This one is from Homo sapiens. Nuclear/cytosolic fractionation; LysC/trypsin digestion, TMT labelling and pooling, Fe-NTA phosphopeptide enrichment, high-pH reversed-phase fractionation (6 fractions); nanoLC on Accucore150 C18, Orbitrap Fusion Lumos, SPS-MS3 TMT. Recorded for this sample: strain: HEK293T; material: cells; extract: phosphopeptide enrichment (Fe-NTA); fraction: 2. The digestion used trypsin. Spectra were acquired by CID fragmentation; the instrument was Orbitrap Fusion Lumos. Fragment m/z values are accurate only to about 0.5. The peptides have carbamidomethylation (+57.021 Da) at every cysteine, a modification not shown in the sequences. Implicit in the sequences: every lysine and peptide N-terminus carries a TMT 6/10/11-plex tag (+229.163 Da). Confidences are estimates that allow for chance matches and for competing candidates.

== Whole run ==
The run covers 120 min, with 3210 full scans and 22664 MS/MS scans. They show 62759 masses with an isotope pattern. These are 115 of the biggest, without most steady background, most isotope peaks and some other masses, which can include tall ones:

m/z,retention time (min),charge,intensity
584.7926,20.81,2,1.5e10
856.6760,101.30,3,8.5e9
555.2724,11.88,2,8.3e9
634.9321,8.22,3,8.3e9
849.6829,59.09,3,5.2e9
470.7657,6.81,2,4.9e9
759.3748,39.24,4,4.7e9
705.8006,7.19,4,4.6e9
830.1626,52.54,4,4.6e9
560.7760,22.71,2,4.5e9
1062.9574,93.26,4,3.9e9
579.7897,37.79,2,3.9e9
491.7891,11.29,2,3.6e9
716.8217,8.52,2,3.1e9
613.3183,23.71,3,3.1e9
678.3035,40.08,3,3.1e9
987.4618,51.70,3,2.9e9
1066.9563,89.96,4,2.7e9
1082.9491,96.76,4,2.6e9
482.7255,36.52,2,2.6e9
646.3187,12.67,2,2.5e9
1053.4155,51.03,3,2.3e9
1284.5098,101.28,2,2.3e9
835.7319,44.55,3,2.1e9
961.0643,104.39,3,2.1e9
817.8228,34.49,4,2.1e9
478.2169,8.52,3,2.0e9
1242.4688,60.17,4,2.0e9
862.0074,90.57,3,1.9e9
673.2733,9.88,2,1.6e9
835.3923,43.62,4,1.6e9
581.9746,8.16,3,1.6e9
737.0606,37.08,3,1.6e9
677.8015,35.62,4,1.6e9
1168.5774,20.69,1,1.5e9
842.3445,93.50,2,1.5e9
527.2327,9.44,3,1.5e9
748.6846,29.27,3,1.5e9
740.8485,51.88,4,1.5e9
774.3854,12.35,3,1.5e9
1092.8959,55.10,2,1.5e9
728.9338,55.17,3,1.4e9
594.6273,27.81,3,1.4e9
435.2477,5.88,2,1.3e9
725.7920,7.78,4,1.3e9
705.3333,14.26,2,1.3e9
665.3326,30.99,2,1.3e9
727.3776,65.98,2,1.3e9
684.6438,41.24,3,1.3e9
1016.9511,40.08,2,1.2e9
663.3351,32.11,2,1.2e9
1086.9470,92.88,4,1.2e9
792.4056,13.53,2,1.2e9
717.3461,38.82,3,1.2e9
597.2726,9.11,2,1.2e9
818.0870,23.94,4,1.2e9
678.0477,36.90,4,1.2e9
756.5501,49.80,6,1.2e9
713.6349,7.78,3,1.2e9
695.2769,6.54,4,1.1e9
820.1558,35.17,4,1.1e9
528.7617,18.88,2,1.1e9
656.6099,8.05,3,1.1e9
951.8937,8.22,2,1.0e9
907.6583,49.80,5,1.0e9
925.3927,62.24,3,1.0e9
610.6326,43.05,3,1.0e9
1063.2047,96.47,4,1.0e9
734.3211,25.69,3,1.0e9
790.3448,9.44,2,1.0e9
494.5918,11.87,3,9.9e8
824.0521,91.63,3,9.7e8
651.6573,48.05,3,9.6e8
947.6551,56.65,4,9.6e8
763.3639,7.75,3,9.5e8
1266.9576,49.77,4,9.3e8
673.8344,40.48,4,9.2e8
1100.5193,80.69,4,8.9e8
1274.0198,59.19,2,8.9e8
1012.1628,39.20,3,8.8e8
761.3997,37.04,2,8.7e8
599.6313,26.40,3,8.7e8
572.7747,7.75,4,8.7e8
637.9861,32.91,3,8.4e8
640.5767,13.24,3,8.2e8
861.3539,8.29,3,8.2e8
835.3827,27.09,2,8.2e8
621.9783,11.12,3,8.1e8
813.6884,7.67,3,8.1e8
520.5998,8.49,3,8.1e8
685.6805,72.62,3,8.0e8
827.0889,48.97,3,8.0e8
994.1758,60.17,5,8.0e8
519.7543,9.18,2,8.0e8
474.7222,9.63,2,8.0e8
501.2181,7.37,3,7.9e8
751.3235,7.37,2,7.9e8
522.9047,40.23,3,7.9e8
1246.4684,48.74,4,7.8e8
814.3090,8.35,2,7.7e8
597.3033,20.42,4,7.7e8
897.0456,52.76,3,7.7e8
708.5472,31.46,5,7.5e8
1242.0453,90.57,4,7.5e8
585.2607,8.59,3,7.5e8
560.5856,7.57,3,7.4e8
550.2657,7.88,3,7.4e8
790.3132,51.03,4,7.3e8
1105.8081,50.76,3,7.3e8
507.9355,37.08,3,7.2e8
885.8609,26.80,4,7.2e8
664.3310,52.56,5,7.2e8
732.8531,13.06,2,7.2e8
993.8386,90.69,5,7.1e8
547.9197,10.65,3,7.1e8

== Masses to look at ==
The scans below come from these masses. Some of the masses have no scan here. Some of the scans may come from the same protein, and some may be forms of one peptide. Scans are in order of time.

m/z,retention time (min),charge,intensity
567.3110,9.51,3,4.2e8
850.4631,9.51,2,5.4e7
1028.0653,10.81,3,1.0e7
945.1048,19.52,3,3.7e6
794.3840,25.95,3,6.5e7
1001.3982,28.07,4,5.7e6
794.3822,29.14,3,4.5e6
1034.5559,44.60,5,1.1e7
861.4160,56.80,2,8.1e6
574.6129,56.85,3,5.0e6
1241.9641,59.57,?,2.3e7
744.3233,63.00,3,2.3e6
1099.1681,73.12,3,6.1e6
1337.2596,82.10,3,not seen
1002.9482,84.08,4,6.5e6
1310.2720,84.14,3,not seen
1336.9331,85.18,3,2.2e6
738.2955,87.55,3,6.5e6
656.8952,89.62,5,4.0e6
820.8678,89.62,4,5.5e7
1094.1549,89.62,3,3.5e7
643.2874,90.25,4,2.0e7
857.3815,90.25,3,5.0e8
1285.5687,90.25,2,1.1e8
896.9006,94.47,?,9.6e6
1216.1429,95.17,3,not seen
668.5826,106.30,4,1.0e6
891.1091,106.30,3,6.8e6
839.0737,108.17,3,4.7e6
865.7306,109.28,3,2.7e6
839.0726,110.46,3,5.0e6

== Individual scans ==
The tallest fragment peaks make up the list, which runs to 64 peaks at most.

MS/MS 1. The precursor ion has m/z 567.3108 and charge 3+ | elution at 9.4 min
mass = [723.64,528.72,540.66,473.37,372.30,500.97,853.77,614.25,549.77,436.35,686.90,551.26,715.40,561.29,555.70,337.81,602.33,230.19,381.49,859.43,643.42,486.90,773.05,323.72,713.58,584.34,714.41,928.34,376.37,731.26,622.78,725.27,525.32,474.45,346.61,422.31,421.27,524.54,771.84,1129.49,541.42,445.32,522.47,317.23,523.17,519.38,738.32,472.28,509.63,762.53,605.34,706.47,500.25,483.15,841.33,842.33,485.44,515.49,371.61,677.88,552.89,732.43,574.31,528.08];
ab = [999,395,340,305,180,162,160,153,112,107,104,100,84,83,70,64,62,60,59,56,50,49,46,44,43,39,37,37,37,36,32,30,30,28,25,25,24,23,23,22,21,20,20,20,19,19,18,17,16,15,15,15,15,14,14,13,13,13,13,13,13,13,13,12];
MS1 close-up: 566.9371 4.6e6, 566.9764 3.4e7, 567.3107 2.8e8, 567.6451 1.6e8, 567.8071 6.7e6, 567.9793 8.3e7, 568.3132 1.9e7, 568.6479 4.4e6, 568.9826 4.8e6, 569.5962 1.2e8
Explained peaks:
m/z 337.81: b2(2+)
m/z 372.30: b3-H3PO4(2+)
m/z 376.37: y1
m/z 436.35: b4-H3PO4(2+)
m/z 473.37: y2
m/z 474.45: y2 13C
m/z 500.97: b5-H3PO4(2+)
m/z 540.66: b5-H2O(2+)
m/z 549.77: b5(2+)
m/z 561.29: prec-H2O(3+)
m/z 584.34: y3-H2O
m/z 602.33: y3
m/z 614.25: b6(2+) or b7-H3PO4(2+)
m/z 643.42: y7-H3PO4(2+)
m/z 731.26: y4
m/z 732.43: y4 13C
m/z 859.43: y5
m/z 928.34: y6-H3PO4
m/z 1129.49: b6-H3PO4
Match: SKS(ph)QEEPK, probability 0.98
Source protein: Bcl-2-associated transcription factor 1 (BCLAF1, Q9NYF8)

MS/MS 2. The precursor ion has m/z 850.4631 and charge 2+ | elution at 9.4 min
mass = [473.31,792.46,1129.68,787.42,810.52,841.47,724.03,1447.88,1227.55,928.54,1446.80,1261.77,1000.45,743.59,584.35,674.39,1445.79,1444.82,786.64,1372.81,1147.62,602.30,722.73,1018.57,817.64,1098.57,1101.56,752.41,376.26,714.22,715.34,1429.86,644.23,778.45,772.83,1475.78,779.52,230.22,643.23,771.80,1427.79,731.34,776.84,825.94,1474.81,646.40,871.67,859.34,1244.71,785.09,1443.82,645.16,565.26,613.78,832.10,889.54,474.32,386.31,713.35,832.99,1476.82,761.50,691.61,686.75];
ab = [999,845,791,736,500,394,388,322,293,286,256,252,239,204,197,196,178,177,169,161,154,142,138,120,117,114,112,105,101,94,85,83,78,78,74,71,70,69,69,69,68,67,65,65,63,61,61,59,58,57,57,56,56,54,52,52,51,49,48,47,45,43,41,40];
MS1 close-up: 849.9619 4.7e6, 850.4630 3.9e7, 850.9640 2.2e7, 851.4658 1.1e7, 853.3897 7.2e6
The same neutral mass as scan 1, at another charge and at about the same time. Recurring here: that scan's y1, y2, y3, y4 and y5.
Explained peaks:
m/z 376.26: y1
m/z 473.31: y2
m/z 474.32: y2 13C
m/z 565.26: b6-H3PO4(2+)
m/z 584.35: y3-H2O
m/z 602.30: y3
m/z 613.78: b7-H3PO4(2+)
m/z 646.40: a2
m/z 674.39: b2
m/z 713.35: y4-H2O
m/z 731.34: y4
m/z 743.59: b3-H3PO4
m/z 859.34: y5
m/z 871.67: b4-H3PO4
m/z 928.54: y6-H3PO4
m/z 1000.45: b5-H3PO4
m/z 1098.57: b5
m/z 1129.68: b6-H3PO4
m/z 1227.55: b6
Match: SKS(ph)QEEPK, probability 0.98
Source protein: Bcl-2-associated transcription factor 1 (BCLAF1, Q9NYF8)

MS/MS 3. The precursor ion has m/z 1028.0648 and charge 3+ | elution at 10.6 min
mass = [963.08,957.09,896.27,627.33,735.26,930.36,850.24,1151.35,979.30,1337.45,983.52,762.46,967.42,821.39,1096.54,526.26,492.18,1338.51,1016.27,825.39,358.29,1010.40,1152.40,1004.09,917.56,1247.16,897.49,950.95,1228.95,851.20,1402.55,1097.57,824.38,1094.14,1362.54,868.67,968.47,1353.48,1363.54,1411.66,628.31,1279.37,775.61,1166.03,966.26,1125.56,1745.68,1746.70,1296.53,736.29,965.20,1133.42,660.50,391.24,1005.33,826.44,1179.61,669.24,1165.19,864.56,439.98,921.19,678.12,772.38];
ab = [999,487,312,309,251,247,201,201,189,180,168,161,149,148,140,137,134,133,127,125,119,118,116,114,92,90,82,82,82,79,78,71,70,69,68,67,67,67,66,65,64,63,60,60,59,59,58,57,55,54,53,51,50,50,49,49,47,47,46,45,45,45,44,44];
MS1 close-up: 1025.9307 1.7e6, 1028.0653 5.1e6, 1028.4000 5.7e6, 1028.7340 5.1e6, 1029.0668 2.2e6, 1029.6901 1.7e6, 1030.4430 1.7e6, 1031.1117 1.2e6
Explained peaks:
m/z 358.29: b1
m/z 391.24: y3
m/z 492.18: y4
m/z 526.26: b3
m/z 627.33: b4
m/z 628.31: b4 13C
m/z 669.24: y13(2+)
m/z 678.12: y6
m/z 735.26: y7
m/z 736.29: y7 13C
m/z 762.46: y15(2+)
m/z 824.38: b14-H3PO4(2+)
m/z 825.39: b6
m/z 826.44: b6 13C
m/z 850.24: y8
m/z 851.20: y8 13C
m/z 896.27: b7
m/z 917.56: b16-H3PO4(2+)
m/z 957.09: b16-H2O(2+)
m/z 965.20: y9
m/z 966.26: b16(2+)
m/z 967.42: b8
m/z 968.47: b8 13C
m/z 1010.40: b18-H3PO4(2+)
m/z 1096.54: b9
m/z 1097.57: b9 13C
m/z 1125.56: b20-H3PO4(2+)
m/z 1133.42: y11-H2O
m/z 1151.35: y11
m/z 1152.40: y11 13C
m/z 1247.16: b23-H3PO4(2+)
m/z 1279.37: y24(2+)
m/z 1337.45: y13
m/z 1338.51: y13 13C
m/z 1745.68: b14
m/z 1746.70: b14 13C
Match: QPATPTAAES(ph)S(ph)EGEGEEGDDGGETESR, probability 0.99
Source protein: ATPase WRNIP1 (WRNIP1, Q96S55)

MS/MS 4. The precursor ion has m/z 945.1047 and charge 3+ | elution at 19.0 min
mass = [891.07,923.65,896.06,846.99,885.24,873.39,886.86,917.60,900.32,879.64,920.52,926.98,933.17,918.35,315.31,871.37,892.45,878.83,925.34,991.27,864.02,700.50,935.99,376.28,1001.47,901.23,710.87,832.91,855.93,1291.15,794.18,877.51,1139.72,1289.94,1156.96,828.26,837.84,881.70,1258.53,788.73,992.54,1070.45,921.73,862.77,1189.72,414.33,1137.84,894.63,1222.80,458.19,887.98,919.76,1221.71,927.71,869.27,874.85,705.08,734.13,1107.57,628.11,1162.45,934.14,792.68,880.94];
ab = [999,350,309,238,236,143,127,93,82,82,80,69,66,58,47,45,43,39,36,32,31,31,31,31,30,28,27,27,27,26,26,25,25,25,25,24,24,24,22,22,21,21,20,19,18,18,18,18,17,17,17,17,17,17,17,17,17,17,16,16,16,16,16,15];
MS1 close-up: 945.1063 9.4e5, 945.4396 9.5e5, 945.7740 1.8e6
Explained peaks:
m/z 315.31: y3(2+)
m/z 376.28: y1
m/z 700.50: y11-H3PO4(2+)
m/z 873.39: y15-H3PO4(2+)
m/z 885.24: y14-NH3(2+)
m/z 892.45: b6
m/z 925.34: y5
m/z 991.27: b7
m/z 1001.47: y18-H3PO4(2+)
m/z 1070.45: y7-H3PO4
m/z 1139.72: y20-H3PO4(2+)
Match: EVM(ox)ESAVGNSSGSGQNEES(ph)PRK, probability 0.95
Source protein: F-box only protein 28 (FBXO28, Q9NVF7)

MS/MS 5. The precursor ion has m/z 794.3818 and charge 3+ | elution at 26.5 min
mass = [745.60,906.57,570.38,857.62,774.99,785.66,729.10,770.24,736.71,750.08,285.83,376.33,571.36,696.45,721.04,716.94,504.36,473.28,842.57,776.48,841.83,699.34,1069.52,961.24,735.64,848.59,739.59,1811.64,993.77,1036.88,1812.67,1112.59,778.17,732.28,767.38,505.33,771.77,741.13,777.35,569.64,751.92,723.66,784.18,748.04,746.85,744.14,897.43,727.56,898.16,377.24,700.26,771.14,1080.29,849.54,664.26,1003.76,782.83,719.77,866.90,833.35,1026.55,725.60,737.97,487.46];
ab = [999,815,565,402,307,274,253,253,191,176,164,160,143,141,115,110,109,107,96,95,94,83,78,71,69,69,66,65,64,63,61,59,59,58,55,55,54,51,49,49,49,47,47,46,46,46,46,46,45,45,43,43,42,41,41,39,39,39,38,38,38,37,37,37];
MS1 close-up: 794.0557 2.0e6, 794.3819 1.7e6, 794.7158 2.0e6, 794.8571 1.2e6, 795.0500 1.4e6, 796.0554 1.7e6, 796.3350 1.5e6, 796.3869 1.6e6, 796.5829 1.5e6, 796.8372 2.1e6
Explained peaks:
m/z 285.83: y3(2+)
m/z 376.33: y1
m/z 377.24: y1 13C
m/z 473.28: y2
m/z 570.38: y3
m/z 571.36: y3 13C
m/z 699.34: y4
m/z 700.26: y4 13C
m/z 727.56: y11-H3PO4(2+)
m/z 729.10: b12-H3PO4(2+)
m/z 767.38: y11-H2O(2+)
m/z 776.48: y11(2+)
m/z 841.83: b13(2+)
m/z 857.62: b14-H3PO4(2+)
m/z 897.43: b14-H2O(2+)
m/z 906.57: b14(2+)
m/z 1811.64: b14
m/z 1812.67: b14 13C
Match: AAQSNENLSDS(ph)QQEPPK, probability 0.55 or AAQSNENLS(ph)DSQQEPPK, probability 0.35
The fragments leave the site open.
Source protein: YLP motif-containing protein 1 (YLPM1, P49750)

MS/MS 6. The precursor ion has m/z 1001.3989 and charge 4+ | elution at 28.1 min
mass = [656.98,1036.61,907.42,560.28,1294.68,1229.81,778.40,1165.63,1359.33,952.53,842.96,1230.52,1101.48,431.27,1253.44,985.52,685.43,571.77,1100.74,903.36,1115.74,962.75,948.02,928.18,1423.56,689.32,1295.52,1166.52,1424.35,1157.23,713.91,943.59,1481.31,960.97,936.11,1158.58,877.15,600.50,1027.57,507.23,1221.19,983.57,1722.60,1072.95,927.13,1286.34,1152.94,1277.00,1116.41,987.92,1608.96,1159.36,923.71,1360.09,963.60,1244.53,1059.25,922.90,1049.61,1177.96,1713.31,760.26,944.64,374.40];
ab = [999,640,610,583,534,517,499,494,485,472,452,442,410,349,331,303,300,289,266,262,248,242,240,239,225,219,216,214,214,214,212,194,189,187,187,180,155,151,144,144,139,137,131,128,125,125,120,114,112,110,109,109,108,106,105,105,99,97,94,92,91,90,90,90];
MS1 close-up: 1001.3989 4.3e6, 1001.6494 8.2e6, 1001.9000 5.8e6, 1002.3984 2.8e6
Explained peaks:
m/z 374.40: y4
m/z 431.27: y5
m/z 507.23: b7(2+)
m/z 560.28: y6
m/z 571.77: b8(2+)
m/z 600.50: b9(2+)
m/z 656.98: b10(2+)
m/z 685.43: b11(2+)
m/z 689.32: y7
m/z 713.91: b12(2+)
m/z 760.26: y8
m/z 778.40: b13(2+)
m/z 842.96: b14(2+)
m/z 907.42: b15(2+)
m/z 927.13: y9
m/z 1027.57: b17-H2O(2+)
m/z 1036.61: b17(2+)
m/z 1101.48: b18(2+)
m/z 1157.23: y11 or b19-NH3(2+)
m/z 1165.63: b19(2+)
m/z 1221.19: b20-H2O(2+)
m/z 1229.81: b20(2+)
m/z 1286.34: y12
m/z 1294.68: b21(2+)
m/z 1359.33: b22(2+)
m/z 1423.56: b23(2+)
m/z 1481.31: b24(2+)
m/z 1713.31: b28-H2O(2+)
m/z 1722.60: b28(2+)
Match: TPQRGDEEGLGGEEEEEEEEEEEDDS(ph)AEEGGAAR, probability 0.99
Source protein: Lysine-specific demethylase 2A (KDM2A, Q9Y2K7)

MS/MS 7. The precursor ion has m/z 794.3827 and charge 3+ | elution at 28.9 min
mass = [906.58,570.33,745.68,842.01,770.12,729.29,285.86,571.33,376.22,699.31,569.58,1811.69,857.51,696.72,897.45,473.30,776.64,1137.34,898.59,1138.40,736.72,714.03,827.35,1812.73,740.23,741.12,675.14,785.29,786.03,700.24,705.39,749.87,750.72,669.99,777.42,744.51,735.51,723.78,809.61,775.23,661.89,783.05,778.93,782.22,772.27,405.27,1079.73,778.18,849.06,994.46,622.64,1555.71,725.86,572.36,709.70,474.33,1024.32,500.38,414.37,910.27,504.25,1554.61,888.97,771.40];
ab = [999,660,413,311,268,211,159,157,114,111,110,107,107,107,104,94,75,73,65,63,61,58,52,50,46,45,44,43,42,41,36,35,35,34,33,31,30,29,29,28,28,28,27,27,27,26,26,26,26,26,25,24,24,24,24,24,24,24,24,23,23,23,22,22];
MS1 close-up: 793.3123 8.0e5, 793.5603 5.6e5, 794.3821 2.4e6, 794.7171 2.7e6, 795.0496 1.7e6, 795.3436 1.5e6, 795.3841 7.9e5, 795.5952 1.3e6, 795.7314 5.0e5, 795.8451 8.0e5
Explained peaks:
m/z 285.86: y3(2+)
m/z 376.22: y1
m/z 414.37: y5(2+)
m/z 473.30: y2
m/z 474.33: y2 13C
m/z 500.38: b3
m/z 569.58: b8(2+)
m/z 570.33: y3
m/z 571.33: y3 13C
m/z 699.31: y4
m/z 700.24: y4 13C
m/z 729.29: b12-H3PO4(2+)
m/z 827.35: y5
m/z 842.01: b13(2+)
m/z 857.51: b14-H3PO4(2+)
m/z 897.45: b14-H2O(2+)
m/z 906.58: b14(2+)
m/z 910.27: b6
m/z 994.46: b16-H2O(2+)
m/z 1024.32: b7
m/z 1137.34: b8
m/z 1138.40: b8 13C
m/z 1554.61: b12
m/z 1555.71: b12 13C
m/z 1811.69: b14
m/z 1812.73: b14 13C
Match: AAQS(ph)NENLSDSQQEPPK, probability 0.70 or AAQSNENLS(ph)DSQQEPPK, probability 0.15 or AAQSNENLSDS(ph)QQEPPK, probability 0.15
The fragments leave the site open.
Source protein: YLP motif-containing protein 1 (YLPM1, P49750)

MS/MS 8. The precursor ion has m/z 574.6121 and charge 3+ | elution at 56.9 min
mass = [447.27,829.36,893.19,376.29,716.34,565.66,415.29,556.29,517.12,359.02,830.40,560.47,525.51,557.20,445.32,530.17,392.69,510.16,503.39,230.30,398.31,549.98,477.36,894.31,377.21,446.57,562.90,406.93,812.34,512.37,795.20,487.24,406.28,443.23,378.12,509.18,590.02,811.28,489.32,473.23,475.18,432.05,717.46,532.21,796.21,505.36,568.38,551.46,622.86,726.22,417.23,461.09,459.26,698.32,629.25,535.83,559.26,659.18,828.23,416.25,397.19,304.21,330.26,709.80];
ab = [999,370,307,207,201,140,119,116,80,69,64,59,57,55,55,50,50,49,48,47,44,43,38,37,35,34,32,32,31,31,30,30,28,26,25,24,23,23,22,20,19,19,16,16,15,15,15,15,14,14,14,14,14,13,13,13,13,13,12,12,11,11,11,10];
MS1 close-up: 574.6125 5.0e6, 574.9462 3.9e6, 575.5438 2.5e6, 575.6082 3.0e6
Explained peaks:
m/z 415.29: b6(2+)
m/z 447.27: y7(2+)
m/z 517.12: a3
m/z 716.34: b5
m/z 717.46: b5 13C
m/z 829.36: b6
m/z 830.40: b6 13C
m/z 893.19: y7
m/z 894.31: y7 13C
Match: SDLNGLPS(ph)PVEER, probability 0.99
Source protein: Histone-lysine N-methyltransferase SETD5 (SETD5, Q9C0A6)

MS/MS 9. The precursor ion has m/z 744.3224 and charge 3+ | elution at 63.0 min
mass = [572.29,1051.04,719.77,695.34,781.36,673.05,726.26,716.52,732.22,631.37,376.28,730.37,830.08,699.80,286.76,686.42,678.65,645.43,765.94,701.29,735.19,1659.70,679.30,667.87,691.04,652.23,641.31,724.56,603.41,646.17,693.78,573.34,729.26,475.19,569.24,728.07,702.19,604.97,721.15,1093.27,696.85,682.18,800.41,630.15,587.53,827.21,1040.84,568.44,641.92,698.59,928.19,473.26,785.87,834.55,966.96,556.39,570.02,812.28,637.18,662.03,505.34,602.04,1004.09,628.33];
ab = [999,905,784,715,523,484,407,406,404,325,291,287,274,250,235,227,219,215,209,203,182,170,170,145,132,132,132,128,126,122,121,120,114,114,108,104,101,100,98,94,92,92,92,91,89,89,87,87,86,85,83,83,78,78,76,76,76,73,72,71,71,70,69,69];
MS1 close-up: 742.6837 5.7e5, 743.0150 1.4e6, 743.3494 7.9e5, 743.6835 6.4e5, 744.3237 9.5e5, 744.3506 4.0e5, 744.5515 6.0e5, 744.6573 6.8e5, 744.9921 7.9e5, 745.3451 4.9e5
Explained peaks:
m/z 286.76: y3(2+)
m/z 376.28: y1
m/z 475.19: y2
m/z 572.29: y3
m/z 573.34: y3 13C
m/z 587.53: b7-H3PO4(2+)
m/z 637.18: b7(2+)
m/z 652.23: b8-H3PO4(2+)
m/z 701.29: y4 or b8(2+)
m/z 765.94: b9(2+)
m/z 781.36: b10-H3PO4(2+)
m/z 812.28: y5-H2O
m/z 830.08: b11-H3PO4(2+) or b10(2+)
m/z 928.19: b12(2+)
m/z 1659.70: b10
Match: T(ph)YEWSS(ph)EEEEPVK, probability 0.40 or TYEWS(ph)S(ph)EEEEPVK, probability 0.20 or T(ph)YEWS(ph)SEEEEPVK, probability 0.20 or TY(ph)EWSS(ph)EEEEPVK, probability 0.10
The fragments leave the site open.
Source protein: Atlastin-1 (ATL1, Q8WXF7)

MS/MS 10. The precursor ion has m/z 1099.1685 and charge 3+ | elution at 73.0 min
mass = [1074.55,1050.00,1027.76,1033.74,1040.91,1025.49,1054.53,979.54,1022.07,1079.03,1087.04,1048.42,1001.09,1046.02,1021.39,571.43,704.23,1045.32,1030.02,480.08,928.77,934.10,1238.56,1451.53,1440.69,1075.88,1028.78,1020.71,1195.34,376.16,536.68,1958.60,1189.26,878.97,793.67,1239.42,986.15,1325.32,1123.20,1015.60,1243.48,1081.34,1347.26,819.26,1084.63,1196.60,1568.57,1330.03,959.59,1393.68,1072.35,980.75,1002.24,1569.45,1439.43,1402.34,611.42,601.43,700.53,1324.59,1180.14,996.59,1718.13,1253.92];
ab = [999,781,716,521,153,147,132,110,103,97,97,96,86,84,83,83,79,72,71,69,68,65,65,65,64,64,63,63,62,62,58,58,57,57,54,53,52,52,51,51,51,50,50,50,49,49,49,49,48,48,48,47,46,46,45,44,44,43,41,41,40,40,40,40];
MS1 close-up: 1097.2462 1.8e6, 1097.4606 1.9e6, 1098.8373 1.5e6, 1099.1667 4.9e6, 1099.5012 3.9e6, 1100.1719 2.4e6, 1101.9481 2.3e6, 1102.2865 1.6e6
Explained peaks:
m/z 376.16: y1
m/z 700.53: b2
m/z 704.23: y4
m/z 819.26: y5
m/z 979.54: y14(2+)
m/z 1001.09: b13-H3PO4(2+)
m/z 1048.42: y7
m/z 1050.00: b13(2+)
m/z 1074.55: b14-H3PO4(2+)
m/z 1189.26: b16-H3PO4(2+)
m/z 1195.34: y8
m/z 1238.56: b16(2+)
m/z 1324.59: y9
m/z 1439.43: y10
m/z 1568.57: y11
m/z 1569.45: y11 13C
Match: KLSS(ph)SS(ph)EPYEEDEFNDDQSIK selected as M+1, probability 0.15 or KLS(ph)SSS(ph)EPYEEDEFNDDQSIK selected as M+1, probability 0.15 or KLSSS(ph)S(ph)EPYEEDEFNDDQSIK selected as M+1, probability 0.15 or KLSS(ph)S(ph)SEPYEEDEFNDDQSIK selected as M+1, probability 0.15 or none of these, probability 0.40
The fragments leave the site open.
Source protein: SWI/SNF-related matrix-associated actin-dependent regulator of chromatin subfamily A containing DEAD/H box 1 (SMARCAD1, Q9H4L7), if the peptide is right

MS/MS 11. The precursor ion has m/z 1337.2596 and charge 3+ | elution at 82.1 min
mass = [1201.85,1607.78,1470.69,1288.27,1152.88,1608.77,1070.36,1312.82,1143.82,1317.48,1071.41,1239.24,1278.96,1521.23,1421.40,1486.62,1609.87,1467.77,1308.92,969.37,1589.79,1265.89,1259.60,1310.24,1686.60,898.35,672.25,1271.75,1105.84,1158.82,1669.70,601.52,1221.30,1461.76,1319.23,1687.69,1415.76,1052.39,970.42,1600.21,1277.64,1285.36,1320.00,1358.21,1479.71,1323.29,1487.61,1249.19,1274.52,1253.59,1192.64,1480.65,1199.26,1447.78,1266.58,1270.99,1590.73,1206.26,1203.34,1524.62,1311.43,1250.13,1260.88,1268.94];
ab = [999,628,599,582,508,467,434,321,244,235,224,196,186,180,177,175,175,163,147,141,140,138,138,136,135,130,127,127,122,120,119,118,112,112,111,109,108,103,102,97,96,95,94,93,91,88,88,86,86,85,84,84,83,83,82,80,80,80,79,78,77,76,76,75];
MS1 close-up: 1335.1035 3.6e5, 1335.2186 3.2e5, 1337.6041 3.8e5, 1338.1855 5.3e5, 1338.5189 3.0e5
Explained peaks:
m/z 672.25: b4
m/z 898.35: b6
m/z 969.37: b7
m/z 970.42: b7 13C
m/z 1052.39: b8-H2O
m/z 1070.36: b8
m/z 1105.84: b19(2+)
m/z 1201.85: y22(2+)
m/z 1260.88: y24-H3PO4(2+)
m/z 1265.89: y23(2+)
m/z 1277.64: b10-H2O
m/z 1358.21: y25(2+)
m/z 1470.69: y27(2+)
m/z 1479.71: b12
m/z 1480.65: b12 13C
m/z 1521.23: y28(2+)
m/z 1589.79: b13-H2O or y15-H3PO4
m/z 1607.78: b13
m/z 1608.77: b13 13C
Match: IEEAPEATPQPSQPGPS(ph)SPISLSAEEEN(deam)AEGEVS(ph)R, probability 0.90
Source protein: SWI/SNF-related matrix-associated actin-dependent regulator of chromatin subfamily A containing DEAD/H box 1 (SMARCAD1, Q9H4L7)

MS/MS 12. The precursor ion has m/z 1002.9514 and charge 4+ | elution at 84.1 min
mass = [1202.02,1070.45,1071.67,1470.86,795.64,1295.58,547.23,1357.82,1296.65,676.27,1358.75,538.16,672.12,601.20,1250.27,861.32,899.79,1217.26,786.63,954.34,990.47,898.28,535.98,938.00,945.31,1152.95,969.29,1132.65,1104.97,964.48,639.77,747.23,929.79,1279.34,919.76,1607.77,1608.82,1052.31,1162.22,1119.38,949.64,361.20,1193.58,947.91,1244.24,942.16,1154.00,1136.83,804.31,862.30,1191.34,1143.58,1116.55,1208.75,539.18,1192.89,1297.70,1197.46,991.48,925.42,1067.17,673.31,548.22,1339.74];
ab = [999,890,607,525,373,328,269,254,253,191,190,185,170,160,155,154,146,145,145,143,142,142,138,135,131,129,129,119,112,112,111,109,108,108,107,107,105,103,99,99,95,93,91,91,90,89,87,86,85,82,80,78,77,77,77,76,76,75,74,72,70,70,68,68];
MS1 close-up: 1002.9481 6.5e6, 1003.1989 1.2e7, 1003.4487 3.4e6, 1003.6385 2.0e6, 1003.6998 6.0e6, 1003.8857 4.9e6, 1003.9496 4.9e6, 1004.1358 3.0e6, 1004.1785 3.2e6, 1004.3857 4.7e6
Explained peaks:
m/z 361.20: y3
m/z 547.23: y5
m/z 548.22: y5 13C
m/z 601.20: b3
m/z 676.27: y6
m/z 747.23: y7
m/z 804.31: b13(2+)
m/z 861.32: y8
m/z 862.30: y8 13C
m/z 898.28: b6
m/z 964.48: b17-H2O(2+)
m/z 969.29: b7
m/z 990.47: y9
m/z 991.48: y9 13C
m/z 1070.45: b8
m/z 1119.38: y10
m/z 1152.95: y21(2+) or b20-H2O(2+)
m/z 1162.22: b20(2+)
m/z 1295.58: b10
m/z 1357.82: y25(2+)
m/z 1607.77: b13
m/z 1608.82: b13 13C
Match: IEEAPEATPQPSQPGPSS(ph)PIS(ph)LSAEEENAEGEVSR, probability 0.25 or IEEAPEATPQPSQPGPSS(ph)PISLS(ph)AEEENAEGEVSR, probability 0.20 or IEEAPEATPQPSQPGPS(ph)S(ph)PISLSAEEENAEGEVSR, probability 0.15 or IEEAPEATPQPSQPGPS(ph)SPIS(ph)LSAEEENAEGEVSR, probability 0.10 or none of these, probability 0.30
The fragments leave the site open.
Source protein: SWI/SNF-related matrix-associated actin-dependent regulator of chromatin subfamily A containing DEAD/H box 1 (SMARCAD1, Q9H4L7), if the peptide is right

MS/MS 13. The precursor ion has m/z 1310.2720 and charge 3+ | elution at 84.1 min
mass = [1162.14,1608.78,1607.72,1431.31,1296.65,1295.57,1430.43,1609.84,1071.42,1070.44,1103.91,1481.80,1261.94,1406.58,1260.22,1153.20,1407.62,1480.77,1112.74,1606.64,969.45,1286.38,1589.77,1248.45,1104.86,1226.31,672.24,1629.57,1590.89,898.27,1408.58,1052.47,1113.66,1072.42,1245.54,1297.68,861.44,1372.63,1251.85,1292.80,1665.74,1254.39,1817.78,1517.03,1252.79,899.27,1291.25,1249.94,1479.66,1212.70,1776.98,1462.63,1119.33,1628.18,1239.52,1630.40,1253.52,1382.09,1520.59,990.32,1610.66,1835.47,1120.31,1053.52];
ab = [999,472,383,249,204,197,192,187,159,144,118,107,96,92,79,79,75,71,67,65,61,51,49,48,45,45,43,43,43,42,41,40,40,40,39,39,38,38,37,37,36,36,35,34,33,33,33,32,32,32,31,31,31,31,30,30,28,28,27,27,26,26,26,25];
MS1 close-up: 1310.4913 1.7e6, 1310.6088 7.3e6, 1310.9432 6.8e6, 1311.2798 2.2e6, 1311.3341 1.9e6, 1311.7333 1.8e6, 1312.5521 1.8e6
Relative to scan 11, the neutral mass is about 80.96 Da lighter. Shared peaks include that scan's b4, b7, b8, b12 and b13. Shifted by that mass, divided by the ion's charge: scan 11's y27(2+) to 1430.43, y28(2+) to 1480.77.
Explained peaks:
m/z 672.24: b4
m/z 861.44: y8
m/z 969.45: b7
m/z 990.32: y9
m/z 1052.47: b8-H2O
m/z 1053.52: b8-H2O 13C
m/z 1070.44: b8
m/z 1103.91: y21-H2O(2+)
m/z 1119.33: y10
m/z 1120.31: y10 13C
m/z 1162.14: b20(2+)
m/z 1248.45: y11
m/z 1261.94: b22(2+)
m/z 1295.57: b10
m/z 1296.65: b23-H2O(2+)
m/z 1406.58: y13
m/z 1407.62: y13 13C
m/z 1430.43: y27(2+)
m/z 1462.63: b12-NH3
m/z 1479.66: b12
m/z 1480.77: y28(2+)
m/z 1606.64: y15
m/z 1607.72: b13
m/z 1608.78: b13 13C
Match: IEEAPEATPQPSQPGPSS(ph)PISLSAEEENAEGEVSR, probability 0.70 or IEEAPEATPQPSQPGPS(ph)SPISLSAEEENAEGEVSR, probability 0.15 or none of these, probability 0.15
The fragments leave the site open.
Source protein: SWI/SNF-related matrix-associated actin-dependent regulator of chromatin subfamily A containing DEAD/H box 1 (SMARCAD1, Q9H4L7)

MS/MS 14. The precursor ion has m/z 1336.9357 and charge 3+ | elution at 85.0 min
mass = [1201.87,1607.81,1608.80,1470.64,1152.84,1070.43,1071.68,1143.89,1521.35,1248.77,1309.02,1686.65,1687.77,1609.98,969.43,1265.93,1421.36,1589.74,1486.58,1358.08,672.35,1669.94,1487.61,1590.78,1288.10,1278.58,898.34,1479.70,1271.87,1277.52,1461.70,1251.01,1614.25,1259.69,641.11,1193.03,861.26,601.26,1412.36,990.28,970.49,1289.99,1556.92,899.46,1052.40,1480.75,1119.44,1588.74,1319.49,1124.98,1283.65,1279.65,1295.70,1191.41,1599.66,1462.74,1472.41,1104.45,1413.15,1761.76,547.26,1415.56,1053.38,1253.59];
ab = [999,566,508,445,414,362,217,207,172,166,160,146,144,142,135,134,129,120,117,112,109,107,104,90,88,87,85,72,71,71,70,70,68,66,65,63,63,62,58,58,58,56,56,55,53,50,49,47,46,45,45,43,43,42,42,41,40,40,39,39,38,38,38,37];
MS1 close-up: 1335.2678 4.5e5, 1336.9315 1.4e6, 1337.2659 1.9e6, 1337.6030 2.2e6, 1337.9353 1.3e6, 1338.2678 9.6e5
Compared with scan 11, the neutral mass is about 0.97 Da lighter. The peaks in common include that scan's b4, b6, b7, b8, b12, b13, y22(2+) and y23(2+).
Explained peaks:
m/z 547.26: y5
m/z 601.26: b3
m/z 672.35: b4
m/z 861.26: y8
m/z 898.34: b6
m/z 899.46: b6 13C
m/z 969.43: b7
m/z 970.49: b7 13C
m/z 990.28: y9
m/z 1070.43: b8
m/z 1104.45: y21-H3PO4(2+)
m/z 1119.44: y10
m/z 1143.89: y21-H2O(2+)
m/z 1152.84: y21(2+)
m/z 1201.87: y22(2+)
m/z 1265.93: y23(2+)
m/z 1278.58: b10-NH3
m/z 1279.65: b10-NH3 13C
m/z 1295.70: b10
m/z 1309.02: y24(2+)
m/z 1319.49: y12
m/z 1421.36: y27-H3PO4(2+) or y26(2+)
m/z 1479.70: b12
m/z 1480.75: b12 13C
m/z 1486.58: y13
m/z 1487.61: y13 13C
m/z 1588.74: y15-H3PO4
m/z 1589.74: b13-H2O
m/z 1599.66: y14
m/z 1607.81: b13
m/z 1608.80: b13 13C
m/z 1686.65: y15
m/z 1761.76: b15
Match: IEEAPEATPQPSQPGPSS(ph)PISLS(ph)AEEENAEGEVSR, probability 0.65 or IEEAPEATPQPSQPGPS(ph)SPISLS(ph)AEEENAEGEVSR, probability 0.20 or IEEAPEATPQPSQPGPSS(ph)PIS(ph)LSAEEENAEGEVSR, probability 0.10
The fragments leave the site open.
Source protein: SWI/SNF-related matrix-associated actin-dependent regulator of chromatin subfamily A containing DEAD/H box 1 (SMARCAD1, Q9H4L7)

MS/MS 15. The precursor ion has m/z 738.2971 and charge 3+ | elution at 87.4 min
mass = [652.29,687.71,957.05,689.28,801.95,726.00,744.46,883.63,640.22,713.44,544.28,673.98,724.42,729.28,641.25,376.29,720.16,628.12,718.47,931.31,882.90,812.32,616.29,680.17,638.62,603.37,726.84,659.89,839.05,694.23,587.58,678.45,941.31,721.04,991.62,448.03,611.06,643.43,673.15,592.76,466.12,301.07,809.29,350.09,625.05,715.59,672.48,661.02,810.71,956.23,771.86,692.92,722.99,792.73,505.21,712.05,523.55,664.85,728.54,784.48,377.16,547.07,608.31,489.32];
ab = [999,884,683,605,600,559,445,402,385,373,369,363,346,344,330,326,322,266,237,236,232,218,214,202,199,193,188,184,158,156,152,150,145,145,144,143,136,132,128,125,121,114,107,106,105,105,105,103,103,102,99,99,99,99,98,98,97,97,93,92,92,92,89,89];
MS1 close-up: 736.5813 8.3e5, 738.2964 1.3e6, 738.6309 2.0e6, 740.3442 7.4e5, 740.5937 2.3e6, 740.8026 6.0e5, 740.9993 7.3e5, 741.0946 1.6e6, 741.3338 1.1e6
Explained peaks:
m/z 301.07: b1 or y2
m/z 350.09: y3-H3PO4
m/z 448.03: y3
m/z 587.58: b8(2+)
m/z 611.06: y4
m/z 616.29: b4
m/z 628.12: y5-H3PO4
m/z 652.29: b9(2+)
m/z 687.71: b10(2+)
m/z 726.00: y5
m/z 726.84: y5 13C
m/z 744.46: b11(2+)
m/z 801.95: b12(2+)
m/z 812.32: y7-H3PO4
m/z 839.05: y6
m/z 883.63: b13(2+)
m/z 931.31: b6
m/z 941.31: y8-H3PO4
m/z 957.05: b14(2+)
Match: AEGEWEDQEALDYFS(ph)D, probability 0.98
Source protein: Bcl-2-associated transcription factor 1 (BCLAF1, Q9NYF8)

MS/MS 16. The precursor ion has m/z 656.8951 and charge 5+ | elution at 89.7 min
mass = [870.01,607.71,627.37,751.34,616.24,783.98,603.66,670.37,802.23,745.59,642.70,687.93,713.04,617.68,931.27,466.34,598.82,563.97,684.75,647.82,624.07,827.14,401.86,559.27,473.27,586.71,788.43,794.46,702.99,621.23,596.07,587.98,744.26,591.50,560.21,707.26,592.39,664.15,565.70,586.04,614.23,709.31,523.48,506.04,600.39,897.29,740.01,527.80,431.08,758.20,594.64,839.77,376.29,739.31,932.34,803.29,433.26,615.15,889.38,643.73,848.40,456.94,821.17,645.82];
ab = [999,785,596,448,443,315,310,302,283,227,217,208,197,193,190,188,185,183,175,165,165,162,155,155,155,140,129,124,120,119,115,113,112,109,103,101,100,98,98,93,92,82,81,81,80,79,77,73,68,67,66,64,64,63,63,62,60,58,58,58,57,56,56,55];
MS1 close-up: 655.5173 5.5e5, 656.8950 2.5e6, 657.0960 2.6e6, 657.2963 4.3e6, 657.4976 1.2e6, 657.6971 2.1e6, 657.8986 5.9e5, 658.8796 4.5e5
Compared with scan 15, this peptide measures about 1067.57 Da heavier. Shared peaks include scan 15's b4, b6, b10(2+) and b11(2+).
Explained peaks:
m/z 376.29: y1
m/z 433.26: y2
m/z 616.24: b4
m/z 687.93: b10(2+)
m/z 744.26: b11(2+)
m/z 758.20: y8(2+)
m/z 783.98: y15(3+)
m/z 802.23: b5
m/z 803.29: b5 13C
m/z 839.77: y9(2+)
m/z 848.40: y10-H3PO4(2+)
m/z 897.29: y10(2+)
m/z 931.27: b6
m/z 932.34: b6 13C
Match: AEGEWEDQEALDYFS(ph)DKES(ph)GK, probability 0.95
Source protein: Bcl-2-associated transcription factor 1 (BCLAF1, Q9NYF8)

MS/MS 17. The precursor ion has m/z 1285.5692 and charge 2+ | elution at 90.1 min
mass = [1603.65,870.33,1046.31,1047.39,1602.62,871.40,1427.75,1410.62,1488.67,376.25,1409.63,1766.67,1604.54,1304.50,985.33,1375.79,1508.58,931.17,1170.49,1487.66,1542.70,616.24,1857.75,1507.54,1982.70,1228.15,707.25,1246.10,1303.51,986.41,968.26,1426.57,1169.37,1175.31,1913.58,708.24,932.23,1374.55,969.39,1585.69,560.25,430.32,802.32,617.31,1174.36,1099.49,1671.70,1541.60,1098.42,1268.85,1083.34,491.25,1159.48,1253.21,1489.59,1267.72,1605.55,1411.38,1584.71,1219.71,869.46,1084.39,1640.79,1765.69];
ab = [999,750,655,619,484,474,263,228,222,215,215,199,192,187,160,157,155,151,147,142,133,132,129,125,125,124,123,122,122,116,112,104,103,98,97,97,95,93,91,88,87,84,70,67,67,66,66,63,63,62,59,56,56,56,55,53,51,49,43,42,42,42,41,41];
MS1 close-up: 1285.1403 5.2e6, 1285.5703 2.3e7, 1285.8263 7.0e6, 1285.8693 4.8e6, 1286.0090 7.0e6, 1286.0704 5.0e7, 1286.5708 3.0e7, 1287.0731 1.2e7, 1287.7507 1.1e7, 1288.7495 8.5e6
Relative to scan 15, the neutral mass is about 357.25 Da heavier. The peaks in common include scan 15's b4. Moved by the same mass: that scan's y4 to 968.26 (y5 here), y5 to 1083.34 (y6 here).
Explained peaks:
m/z 376.25: y1
m/z 430.32: b2
m/z 491.25: y2
m/z 560.25: y3-H3PO4
m/z 616.24: b4
m/z 617.31: b4 13C
m/z 707.25: y4-H3PO4
m/z 802.32: b5
m/z 870.33: y5-H3PO4
m/z 871.40: y5-H3PO4 13C
m/z 968.26: y5
m/z 985.33: y6-H3PO4
m/z 986.41: y6-H3PO4 13C
m/z 1046.31: b7
m/z 1083.34: y6
m/z 1084.39: y6 13C
m/z 1098.42: y7-H3PO4
m/z 1174.36: b8
m/z 1303.51: b9
m/z 1374.55: b10
m/z 1426.57: y10-H3PO4
m/z 1487.66: b11
m/z 1507.54: y10-NH3
m/z 1541.60: y11-H3PO4
m/z 1584.71: b12-H2O
m/z 1585.69: b12-NH3
m/z 1602.62: b12
m/z 1765.69: b13
Match: AEGEWEDQEALDYFS(ph)DK, probability 0.99
Source protein: Bcl-2-associated transcription factor 1 (BCLAF1, Q9NYF8)

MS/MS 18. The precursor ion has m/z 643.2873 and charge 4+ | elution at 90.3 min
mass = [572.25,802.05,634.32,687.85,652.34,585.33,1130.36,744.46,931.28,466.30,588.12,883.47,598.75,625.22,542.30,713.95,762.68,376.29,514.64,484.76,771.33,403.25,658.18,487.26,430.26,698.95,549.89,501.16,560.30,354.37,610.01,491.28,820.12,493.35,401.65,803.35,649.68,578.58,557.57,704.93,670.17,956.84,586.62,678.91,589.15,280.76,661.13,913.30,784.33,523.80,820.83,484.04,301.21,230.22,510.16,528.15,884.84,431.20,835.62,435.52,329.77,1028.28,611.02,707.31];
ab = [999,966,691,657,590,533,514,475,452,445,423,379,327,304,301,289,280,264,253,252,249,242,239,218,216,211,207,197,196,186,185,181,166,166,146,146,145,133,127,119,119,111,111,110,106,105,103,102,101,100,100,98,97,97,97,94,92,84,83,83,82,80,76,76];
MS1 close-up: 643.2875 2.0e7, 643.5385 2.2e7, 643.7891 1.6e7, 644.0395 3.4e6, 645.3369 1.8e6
Same neutral mass as scan 17, in a different charge state and at about the same time. The peaks in common include scan 17's b2, y1 and y2.
Explained peaks:
m/z 280.76: y3-H3PO4(2+)
m/z 301.21: b1
m/z 329.77: y3(2+)
m/z 354.37: y4-H3PO4(2+)
m/z 376.29: y1
m/z 403.25: y4(2+)
m/z 430.26: b2
m/z 431.20: b2 13C
m/z 484.76: y5(2+)
m/z 487.26: b3
m/z 491.28: y2
m/z 493.35: y6-H3PO4(2+)
m/z 542.30: y6(2+)
m/z 549.89: y7-H3PO4(2+)
m/z 560.30: y3-H3PO4
m/z 585.33: y8-H3PO4(2+)
m/z 588.12: b8(2+)
m/z 598.75: y7(2+)
m/z 634.32: y8(2+)
m/z 652.34: b9(2+)
m/z 658.18: y3
m/z 678.91: b10-H2O(2+)
m/z 687.85: b10(2+)
m/z 698.95: y9(2+)
m/z 707.31: y4-H3PO4
m/z 713.95: y10-H3PO4(2+)
m/z 744.46: b11(2+)
m/z 762.68: y10(2+)
m/z 771.33: y11-H3PO4(2+)
m/z 784.33: b5-H2O
m/z 802.05: b12(2+)
m/z 820.83: y11(2+)
m/z 883.47: b13(2+)
m/z 884.84: y12(2+)
m/z 913.30: b6-H2O
m/z 931.28: b6
m/z 956.84: b14(2+)
m/z 1028.28: b7-H2O
Match: AEGEWEDQEALDYFS(ph)DK, probability 0.99
Source protein: Bcl-2-associated transcription factor 1 (BCLAF1, Q9NYF8)

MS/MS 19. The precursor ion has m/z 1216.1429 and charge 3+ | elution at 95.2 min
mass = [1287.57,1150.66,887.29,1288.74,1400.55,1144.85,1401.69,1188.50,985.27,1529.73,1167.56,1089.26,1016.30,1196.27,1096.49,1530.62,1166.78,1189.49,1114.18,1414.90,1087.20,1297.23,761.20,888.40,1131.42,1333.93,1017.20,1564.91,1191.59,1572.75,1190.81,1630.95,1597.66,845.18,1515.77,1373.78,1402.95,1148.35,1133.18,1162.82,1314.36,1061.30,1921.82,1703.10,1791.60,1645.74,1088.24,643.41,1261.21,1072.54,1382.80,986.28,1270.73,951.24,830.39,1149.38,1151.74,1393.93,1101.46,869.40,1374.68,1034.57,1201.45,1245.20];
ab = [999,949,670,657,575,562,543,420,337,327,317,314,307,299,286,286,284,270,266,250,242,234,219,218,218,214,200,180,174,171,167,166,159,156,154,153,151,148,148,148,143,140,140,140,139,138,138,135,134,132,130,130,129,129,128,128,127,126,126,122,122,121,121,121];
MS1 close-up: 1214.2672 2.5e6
Explained peaks:
m/z 761.20: y7
m/z 830.39: y8-H3PO4
m/z 845.18: b5
m/z 887.29: y9-H3PO4
m/z 888.40: y9-H3PO4 13C
m/z 985.27: y9
m/z 986.28: y9 13C
m/z 1016.30: y10-H3PO4 or b15-H2O(2+)
m/z 1089.26: b7
m/z 1114.18: y10
m/z 1166.78: b17(2+)
m/z 1188.50: b8
m/z 1189.49: b8 13C
m/z 1287.57: b9
m/z 1288.74: b9 13C
m/z 1314.36: y12
m/z 1393.93: b22-H3PO4(2+)
m/z 1400.55: b10
m/z 1401.69: b10 13C
m/z 1515.77: b25-H3PO4(2+)
m/z 1529.73: b11
m/z 1530.62: b11 13C
m/z 1564.91: b25(2+)
m/z 1791.60: b13
Match: LEDEEEDVVIEDFEEDS(ph)EAEGS(ph)GGEDDIR selected as M+1, probability 0.90
Source protein: Telomerase-binding protein EST1A (SMG6, Q86US8)

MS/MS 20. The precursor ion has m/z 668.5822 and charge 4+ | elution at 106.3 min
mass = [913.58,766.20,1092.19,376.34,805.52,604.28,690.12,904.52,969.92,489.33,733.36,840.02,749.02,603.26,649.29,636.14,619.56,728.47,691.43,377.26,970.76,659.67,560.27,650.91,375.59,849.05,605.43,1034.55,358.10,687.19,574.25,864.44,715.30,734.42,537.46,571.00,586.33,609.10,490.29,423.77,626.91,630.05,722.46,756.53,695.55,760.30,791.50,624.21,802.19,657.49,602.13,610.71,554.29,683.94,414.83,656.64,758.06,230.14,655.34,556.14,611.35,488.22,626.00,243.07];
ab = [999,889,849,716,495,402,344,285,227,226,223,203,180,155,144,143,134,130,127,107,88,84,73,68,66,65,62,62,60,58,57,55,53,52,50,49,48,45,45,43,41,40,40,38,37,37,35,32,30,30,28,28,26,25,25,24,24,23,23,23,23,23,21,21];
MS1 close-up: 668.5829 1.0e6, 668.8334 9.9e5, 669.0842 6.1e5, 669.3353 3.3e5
Explained peaks:
m/z 376.34: y1
m/z 377.26: y1 13C
m/z 489.33: y2
m/z 490.29: y2 13C
m/z 586.33: y3-H2O
m/z 604.28: y3
m/z 605.43: y3 13C
m/z 691.43: b9(2+)
m/z 733.36: y4
m/z 734.42: y4 13C
m/z 749.02: b10(2+)
m/z 756.53: b11-H3PO4(2+)
m/z 805.52: b11(2+)
m/z 840.02: b12-H2O(2+)
m/z 849.05: b12(2+)
m/z 864.44: b13-H3PO4(2+)
m/z 904.52: b13-H2O(2+)
m/z 913.58: b13(2+)
m/z 969.92: b14(2+)
m/z 1034.55: b15(2+)
m/z 1092.19: b16(2+)
Match: RNDDIS(ph)ELEDLSELEDLK, probability 0.98
Source protein: SWI/SNF-related matrix-associated actin-dependent regulator of chromatin subfamily A containing DEAD/H box 1 (SMARCAD1, Q9H4L7)

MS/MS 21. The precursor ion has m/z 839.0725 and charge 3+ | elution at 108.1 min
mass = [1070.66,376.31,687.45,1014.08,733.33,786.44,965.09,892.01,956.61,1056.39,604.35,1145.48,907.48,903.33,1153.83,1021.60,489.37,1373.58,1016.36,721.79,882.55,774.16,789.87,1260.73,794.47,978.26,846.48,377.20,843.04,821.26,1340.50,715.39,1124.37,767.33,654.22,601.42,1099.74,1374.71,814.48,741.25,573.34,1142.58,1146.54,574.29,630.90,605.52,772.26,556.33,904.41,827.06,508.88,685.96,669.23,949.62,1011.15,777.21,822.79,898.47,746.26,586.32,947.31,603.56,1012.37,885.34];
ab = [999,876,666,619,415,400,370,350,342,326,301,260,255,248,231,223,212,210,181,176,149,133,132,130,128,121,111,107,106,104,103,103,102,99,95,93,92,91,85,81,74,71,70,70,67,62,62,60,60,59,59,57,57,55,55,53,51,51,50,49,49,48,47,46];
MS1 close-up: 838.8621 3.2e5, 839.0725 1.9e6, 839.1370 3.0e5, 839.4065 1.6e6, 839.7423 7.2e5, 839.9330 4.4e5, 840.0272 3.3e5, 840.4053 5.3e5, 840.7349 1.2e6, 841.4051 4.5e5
Relative to scan 20, the neutral mass is about 156.10 Da lighter. The peaks in common include scan 20's y1, y2, y3 and y4. Moved by the same mass, divided by the ion's charge: scan 20's b14(2+) to 892.01 (b13(2+) here), b15(2+) to 956.61 (b14(2+) here), b16(2+) to 1014.08 (b15(2+) here).
Explained peaks:
m/z 376.31: y1
m/z 377.20: y1 13C
m/z 489.37: y2
m/z 556.33: b3-H2O
m/z 573.34: b8(2+)
m/z 586.32: y3-H2O
m/z 604.35: y3
m/z 605.52: y3 13C
m/z 630.90: b9(2+)
m/z 669.23: b4-H2O
m/z 685.96: y9(2+)
m/z 687.45: b10(2+) or b4
m/z 715.39: y4-H2O
m/z 721.79: b11-H3PO4(2+)
m/z 733.33: y4
m/z 741.25: y10-H2O(2+)
m/z 774.16: b5
m/z 786.44: b12-H3PO4(2+)
m/z 843.04: b13-H3PO4(2+)
m/z 846.48: y5
m/z 885.34: b6-H2O
m/z 892.01: b13(2+)
m/z 903.33: b6
m/z 904.41: b6 13C
m/z 907.48: b14-H3PO4(2+)
m/z 947.31: b14-H2O(2+)
m/z 956.61: b14(2+)
m/z 965.09: b15-H3PO4(2+)
m/z 1014.08: b15(2+)
m/z 1016.36: b7
m/z 1021.60: b16-H3PO4(2+)
m/z 1070.66: b16(2+)
m/z 1142.58: y7
m/z 1145.48: b8
m/z 1146.54: b8 13C
m/z 1260.73: b9
m/z 1373.58: b10
m/z 1374.71: b10 13C
Match: NDDISELEDLS(ph)ELEDLK, probability 0.99
Source protein: SWI/SNF-related matrix-associated actin-dependent regulator of chromatin subfamily A containing DEAD/H box 1 (SMARCAD1, Q9H4L7)

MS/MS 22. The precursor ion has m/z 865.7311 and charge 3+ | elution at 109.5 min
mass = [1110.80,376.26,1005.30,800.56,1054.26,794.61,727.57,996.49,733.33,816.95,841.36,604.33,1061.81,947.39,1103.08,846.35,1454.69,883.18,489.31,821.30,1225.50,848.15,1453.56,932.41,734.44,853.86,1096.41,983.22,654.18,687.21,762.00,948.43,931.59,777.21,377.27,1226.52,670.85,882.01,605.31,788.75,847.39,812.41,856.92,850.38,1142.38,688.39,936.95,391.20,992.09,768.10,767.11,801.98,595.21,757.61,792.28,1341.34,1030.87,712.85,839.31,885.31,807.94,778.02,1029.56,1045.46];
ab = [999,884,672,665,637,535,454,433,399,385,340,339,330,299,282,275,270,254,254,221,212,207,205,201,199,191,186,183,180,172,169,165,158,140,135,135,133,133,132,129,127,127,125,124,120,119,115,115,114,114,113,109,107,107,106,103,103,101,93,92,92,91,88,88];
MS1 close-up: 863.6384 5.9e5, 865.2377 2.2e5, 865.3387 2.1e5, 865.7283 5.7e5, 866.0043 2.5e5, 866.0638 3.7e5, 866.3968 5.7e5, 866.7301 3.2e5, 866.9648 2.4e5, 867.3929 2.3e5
Relative to scan 21, this peptide measures about 79.98 Da heavier. The peaks in common include that scan's y1, y2, y3, y4, y5 and y7. Moved by the same mass, divided by the ion's charge: scan 21's b6 to 983.22, b7 to 1096.41, b8 to 1225.50, b9(2+) to 670.85, b10 to 1453.56.
Explained peaks:
m/z 376.26: y1
m/z 377.27: y1 13C
m/z 489.31: y2
m/z 604.33: y3
m/z 605.31: y3 13C
m/z 670.85: b9(2+)
m/z 687.21: b4
m/z 727.57: b10(2+)
m/z 733.33: y4
m/z 734.44: y4 13C
m/z 762.00: b11-H3PO4(2+)
m/z 801.98: b11-H2O(2+)
m/z 846.35: y5
m/z 847.39: y5 13C
m/z 885.31: b6-H3PO4
m/z 947.39: b14-H3PO4(2+)
m/z 983.22: b6
m/z 996.49: b14(2+)
m/z 1005.30: b15-H3PO4(2+)
m/z 1054.26: b15(2+)
m/z 1061.81: b16-H3PO4(2+)
m/z 1096.41: b7
m/z 1110.80: b16(2+)
m/z 1142.38: y7
m/z 1225.50: b8
m/z 1226.52: b8 13C
m/z 1453.56: b10
Match: NDDIS(ph)ELEDLS(ph)ELEDLK, probability 0.99
Source protein: SWI/SNF-related matrix-associated actin-dependent regulator of chromatin subfamily A containing DEAD/H box 1 (SMARCAD1, Q9H4L7)

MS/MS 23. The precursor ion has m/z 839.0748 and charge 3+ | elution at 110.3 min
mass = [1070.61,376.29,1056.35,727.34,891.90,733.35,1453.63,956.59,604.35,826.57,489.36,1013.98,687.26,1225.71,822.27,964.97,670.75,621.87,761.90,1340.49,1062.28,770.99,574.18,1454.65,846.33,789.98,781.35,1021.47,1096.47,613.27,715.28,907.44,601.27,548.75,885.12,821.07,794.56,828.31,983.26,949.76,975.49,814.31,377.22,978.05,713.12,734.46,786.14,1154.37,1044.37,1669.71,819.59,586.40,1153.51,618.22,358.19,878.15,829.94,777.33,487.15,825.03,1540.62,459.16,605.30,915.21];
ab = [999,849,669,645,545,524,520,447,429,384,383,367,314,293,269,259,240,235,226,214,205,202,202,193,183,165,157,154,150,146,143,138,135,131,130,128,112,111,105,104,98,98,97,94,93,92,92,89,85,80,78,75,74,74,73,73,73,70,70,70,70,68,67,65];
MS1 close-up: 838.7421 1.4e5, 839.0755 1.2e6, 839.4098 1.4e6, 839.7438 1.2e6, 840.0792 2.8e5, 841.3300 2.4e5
The same precursor as scan 21, but 2 min later. A modification may sit on another residue here, which would move the fragments between the two sites. Shared peaks include scan 21's b14(2+), b15(2+), b16(2+), y1, y2, y3, y4 and y5.
Explained peaks:
m/z 358.19: y1-H2O
m/z 376.29: y1
m/z 377.22: y1 13C
m/z 459.16: b2
m/z 489.36: y2
m/z 548.75: b7(2+)
m/z 574.18: b3
m/z 586.40: y3-H2O
m/z 604.35: y3
m/z 605.30: y3 13C
m/z 613.27: b8(2+)
m/z 621.87: b9-H3PO4(2+)
m/z 670.75: b9(2+)
m/z 687.26: b4
m/z 715.28: y4-H2O
m/z 727.34: b10(2+)
m/z 733.35: y4
m/z 734.46: y4 13C
m/z 761.90: b11-H2O(2+)
m/z 770.99: b11(2+)
m/z 826.57: b12-H2O(2+)
m/z 828.31: y5-H2O
m/z 846.33: y5
m/z 891.90: b13(2+)
m/z 907.44: b14-H3PO4(2+)
m/z 915.21: y13(2+)
m/z 956.59: b14(2+)
m/z 964.97: b15-H3PO4(2+)
m/z 975.49: y6
m/z 983.26: b6
m/z 1013.98: b15(2+)
m/z 1021.47: b16-H3PO4(2+)
m/z 1070.61: b16(2+)
m/z 1096.47: b7
m/z 1225.71: b8
m/z 1340.49: b9
m/z 1453.63: b10
m/z 1454.65: b10 13C
m/z 1540.62: b11
m/z 1669.71: b12
Match: NDDIS(ph)ELEDLSELEDLK, probability 0.99
Source protein: SWI/SNF-related matrix-associated actin-dependent regulator of chromatin subfamily A containing DEAD/H box 1 (SMARCAD1, Q9H4L7)

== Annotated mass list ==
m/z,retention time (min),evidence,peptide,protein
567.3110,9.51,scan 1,SKS(ph)QEEPK,BCLAF1
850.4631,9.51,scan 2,SKS(ph)QEEPK,BCLAF1
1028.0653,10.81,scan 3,QPATPTAAES(ph)S(ph)EGEGEEGDDGGETESR,WRNIP1
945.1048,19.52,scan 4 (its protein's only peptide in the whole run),EVM(ox)ESAVGNSSGSGQNEES(ph)PRK,FBXO28 (rests on one peptide)
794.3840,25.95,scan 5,AAQSNENLSDS(ph)QQEPPK (site uncertain),YLPM1
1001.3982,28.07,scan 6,TPQRGDEEGLGGEEEEEEEEEEEDDS(ph)AEEGGAAR,KDM2A
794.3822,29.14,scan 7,AAQS(ph)NENLSDSQQEPPK (site uncertain),YLPM1
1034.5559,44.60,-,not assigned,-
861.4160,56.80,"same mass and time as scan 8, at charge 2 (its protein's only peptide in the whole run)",SDLNGLPS(ph)PVEER,SETD5 (rests on one peptide)
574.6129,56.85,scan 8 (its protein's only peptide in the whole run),SDLNGLPS(ph)PVEER,SETD5 (rests on one peptide)
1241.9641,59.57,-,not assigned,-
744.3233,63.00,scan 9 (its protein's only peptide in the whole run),T(ph)YEWSS(ph)EEEEPVK (site uncertain),ATL1 (rests on one peptide)
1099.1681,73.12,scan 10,KLSS(ph)SS(ph)EPYEEDEFNDDQSIK selected as M+1 (only a guess),"SMARCAD1, if the peptide is right"
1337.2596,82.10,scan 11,IEEAPEATPQPSQPGPS(ph)SPISLSAEEEN(deam)AEGEVS(ph)R,SMARCAD1
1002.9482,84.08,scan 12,IEEAPEATPQPSQPGPSS(ph)PIS(ph)LSAEEENAEGEVSR (only a guess),"SMARCAD1, if the peptide is right"
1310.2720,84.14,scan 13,IEEAPEATPQPSQPGPSS(ph)PISLSAEEENAEGEVSR (site uncertain),SMARCAD1
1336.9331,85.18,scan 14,IEEAPEATPQPSQPGPSS(ph)PISLS(ph)AEEENAEGEVSR (site uncertain),SMARCAD1
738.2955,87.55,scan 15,AEGEWEDQEALDYFS(ph)D,BCLAF1
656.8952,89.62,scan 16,AEGEWEDQEALDYFS(ph)DKES(ph)GK,BCLAF1
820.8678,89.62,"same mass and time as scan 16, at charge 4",AEGEWEDQEALDYFS(ph)DKES(ph)GK,BCLAF1
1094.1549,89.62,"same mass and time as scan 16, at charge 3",AEGEWEDQEALDYFS(ph)DKES(ph)GK,BCLAF1
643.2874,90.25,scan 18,AEGEWEDQEALDYFS(ph)DK,BCLAF1
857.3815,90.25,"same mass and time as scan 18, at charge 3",AEGEWEDQEALDYFS(ph)DK,BCLAF1
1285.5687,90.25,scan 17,AEGEWEDQEALDYFS(ph)DK,BCLAF1
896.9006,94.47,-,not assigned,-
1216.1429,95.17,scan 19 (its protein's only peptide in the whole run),LEDEEEDVVIEDFEEDS(ph)EAEGS(ph)GGEDDIR selected as M+1,SMG6 (rests on one peptide)
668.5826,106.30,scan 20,RNDDIS(ph)ELEDLSELEDLK,SMARCAD1
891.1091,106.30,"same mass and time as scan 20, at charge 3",RNDDIS(ph)ELEDLSELEDLK,SMARCAD1
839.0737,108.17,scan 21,NDDISELEDLS(ph)ELEDLK,SMARCAD1
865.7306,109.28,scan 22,NDDIS(ph)ELEDLS(ph)ELEDLK,SMARCAD1
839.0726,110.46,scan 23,NDDIS(ph)ELEDLSELEDLK,SMARCAD1

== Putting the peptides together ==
- Scans 1, 2, 15, 16, 17 and 18: 4 peptides of Bcl-2-associated transcription factor 1 (BCLAF1, Q9NYF8). These scans cover residues 181-188 and 371-391 of its 920 residues.
- Scans 11, 13, 14, 20, 21, 22 and 23: 3 peptides of SWI/SNF-related matrix-associated actin-dependent regulator of chromatin subfamily A containing DEAD/H box 1 (SMARCAD1, Q9H4L7). These scans cover residues 17-51 and 141-158 of its 1026 residues. Scans 10 and 12 may belong here too.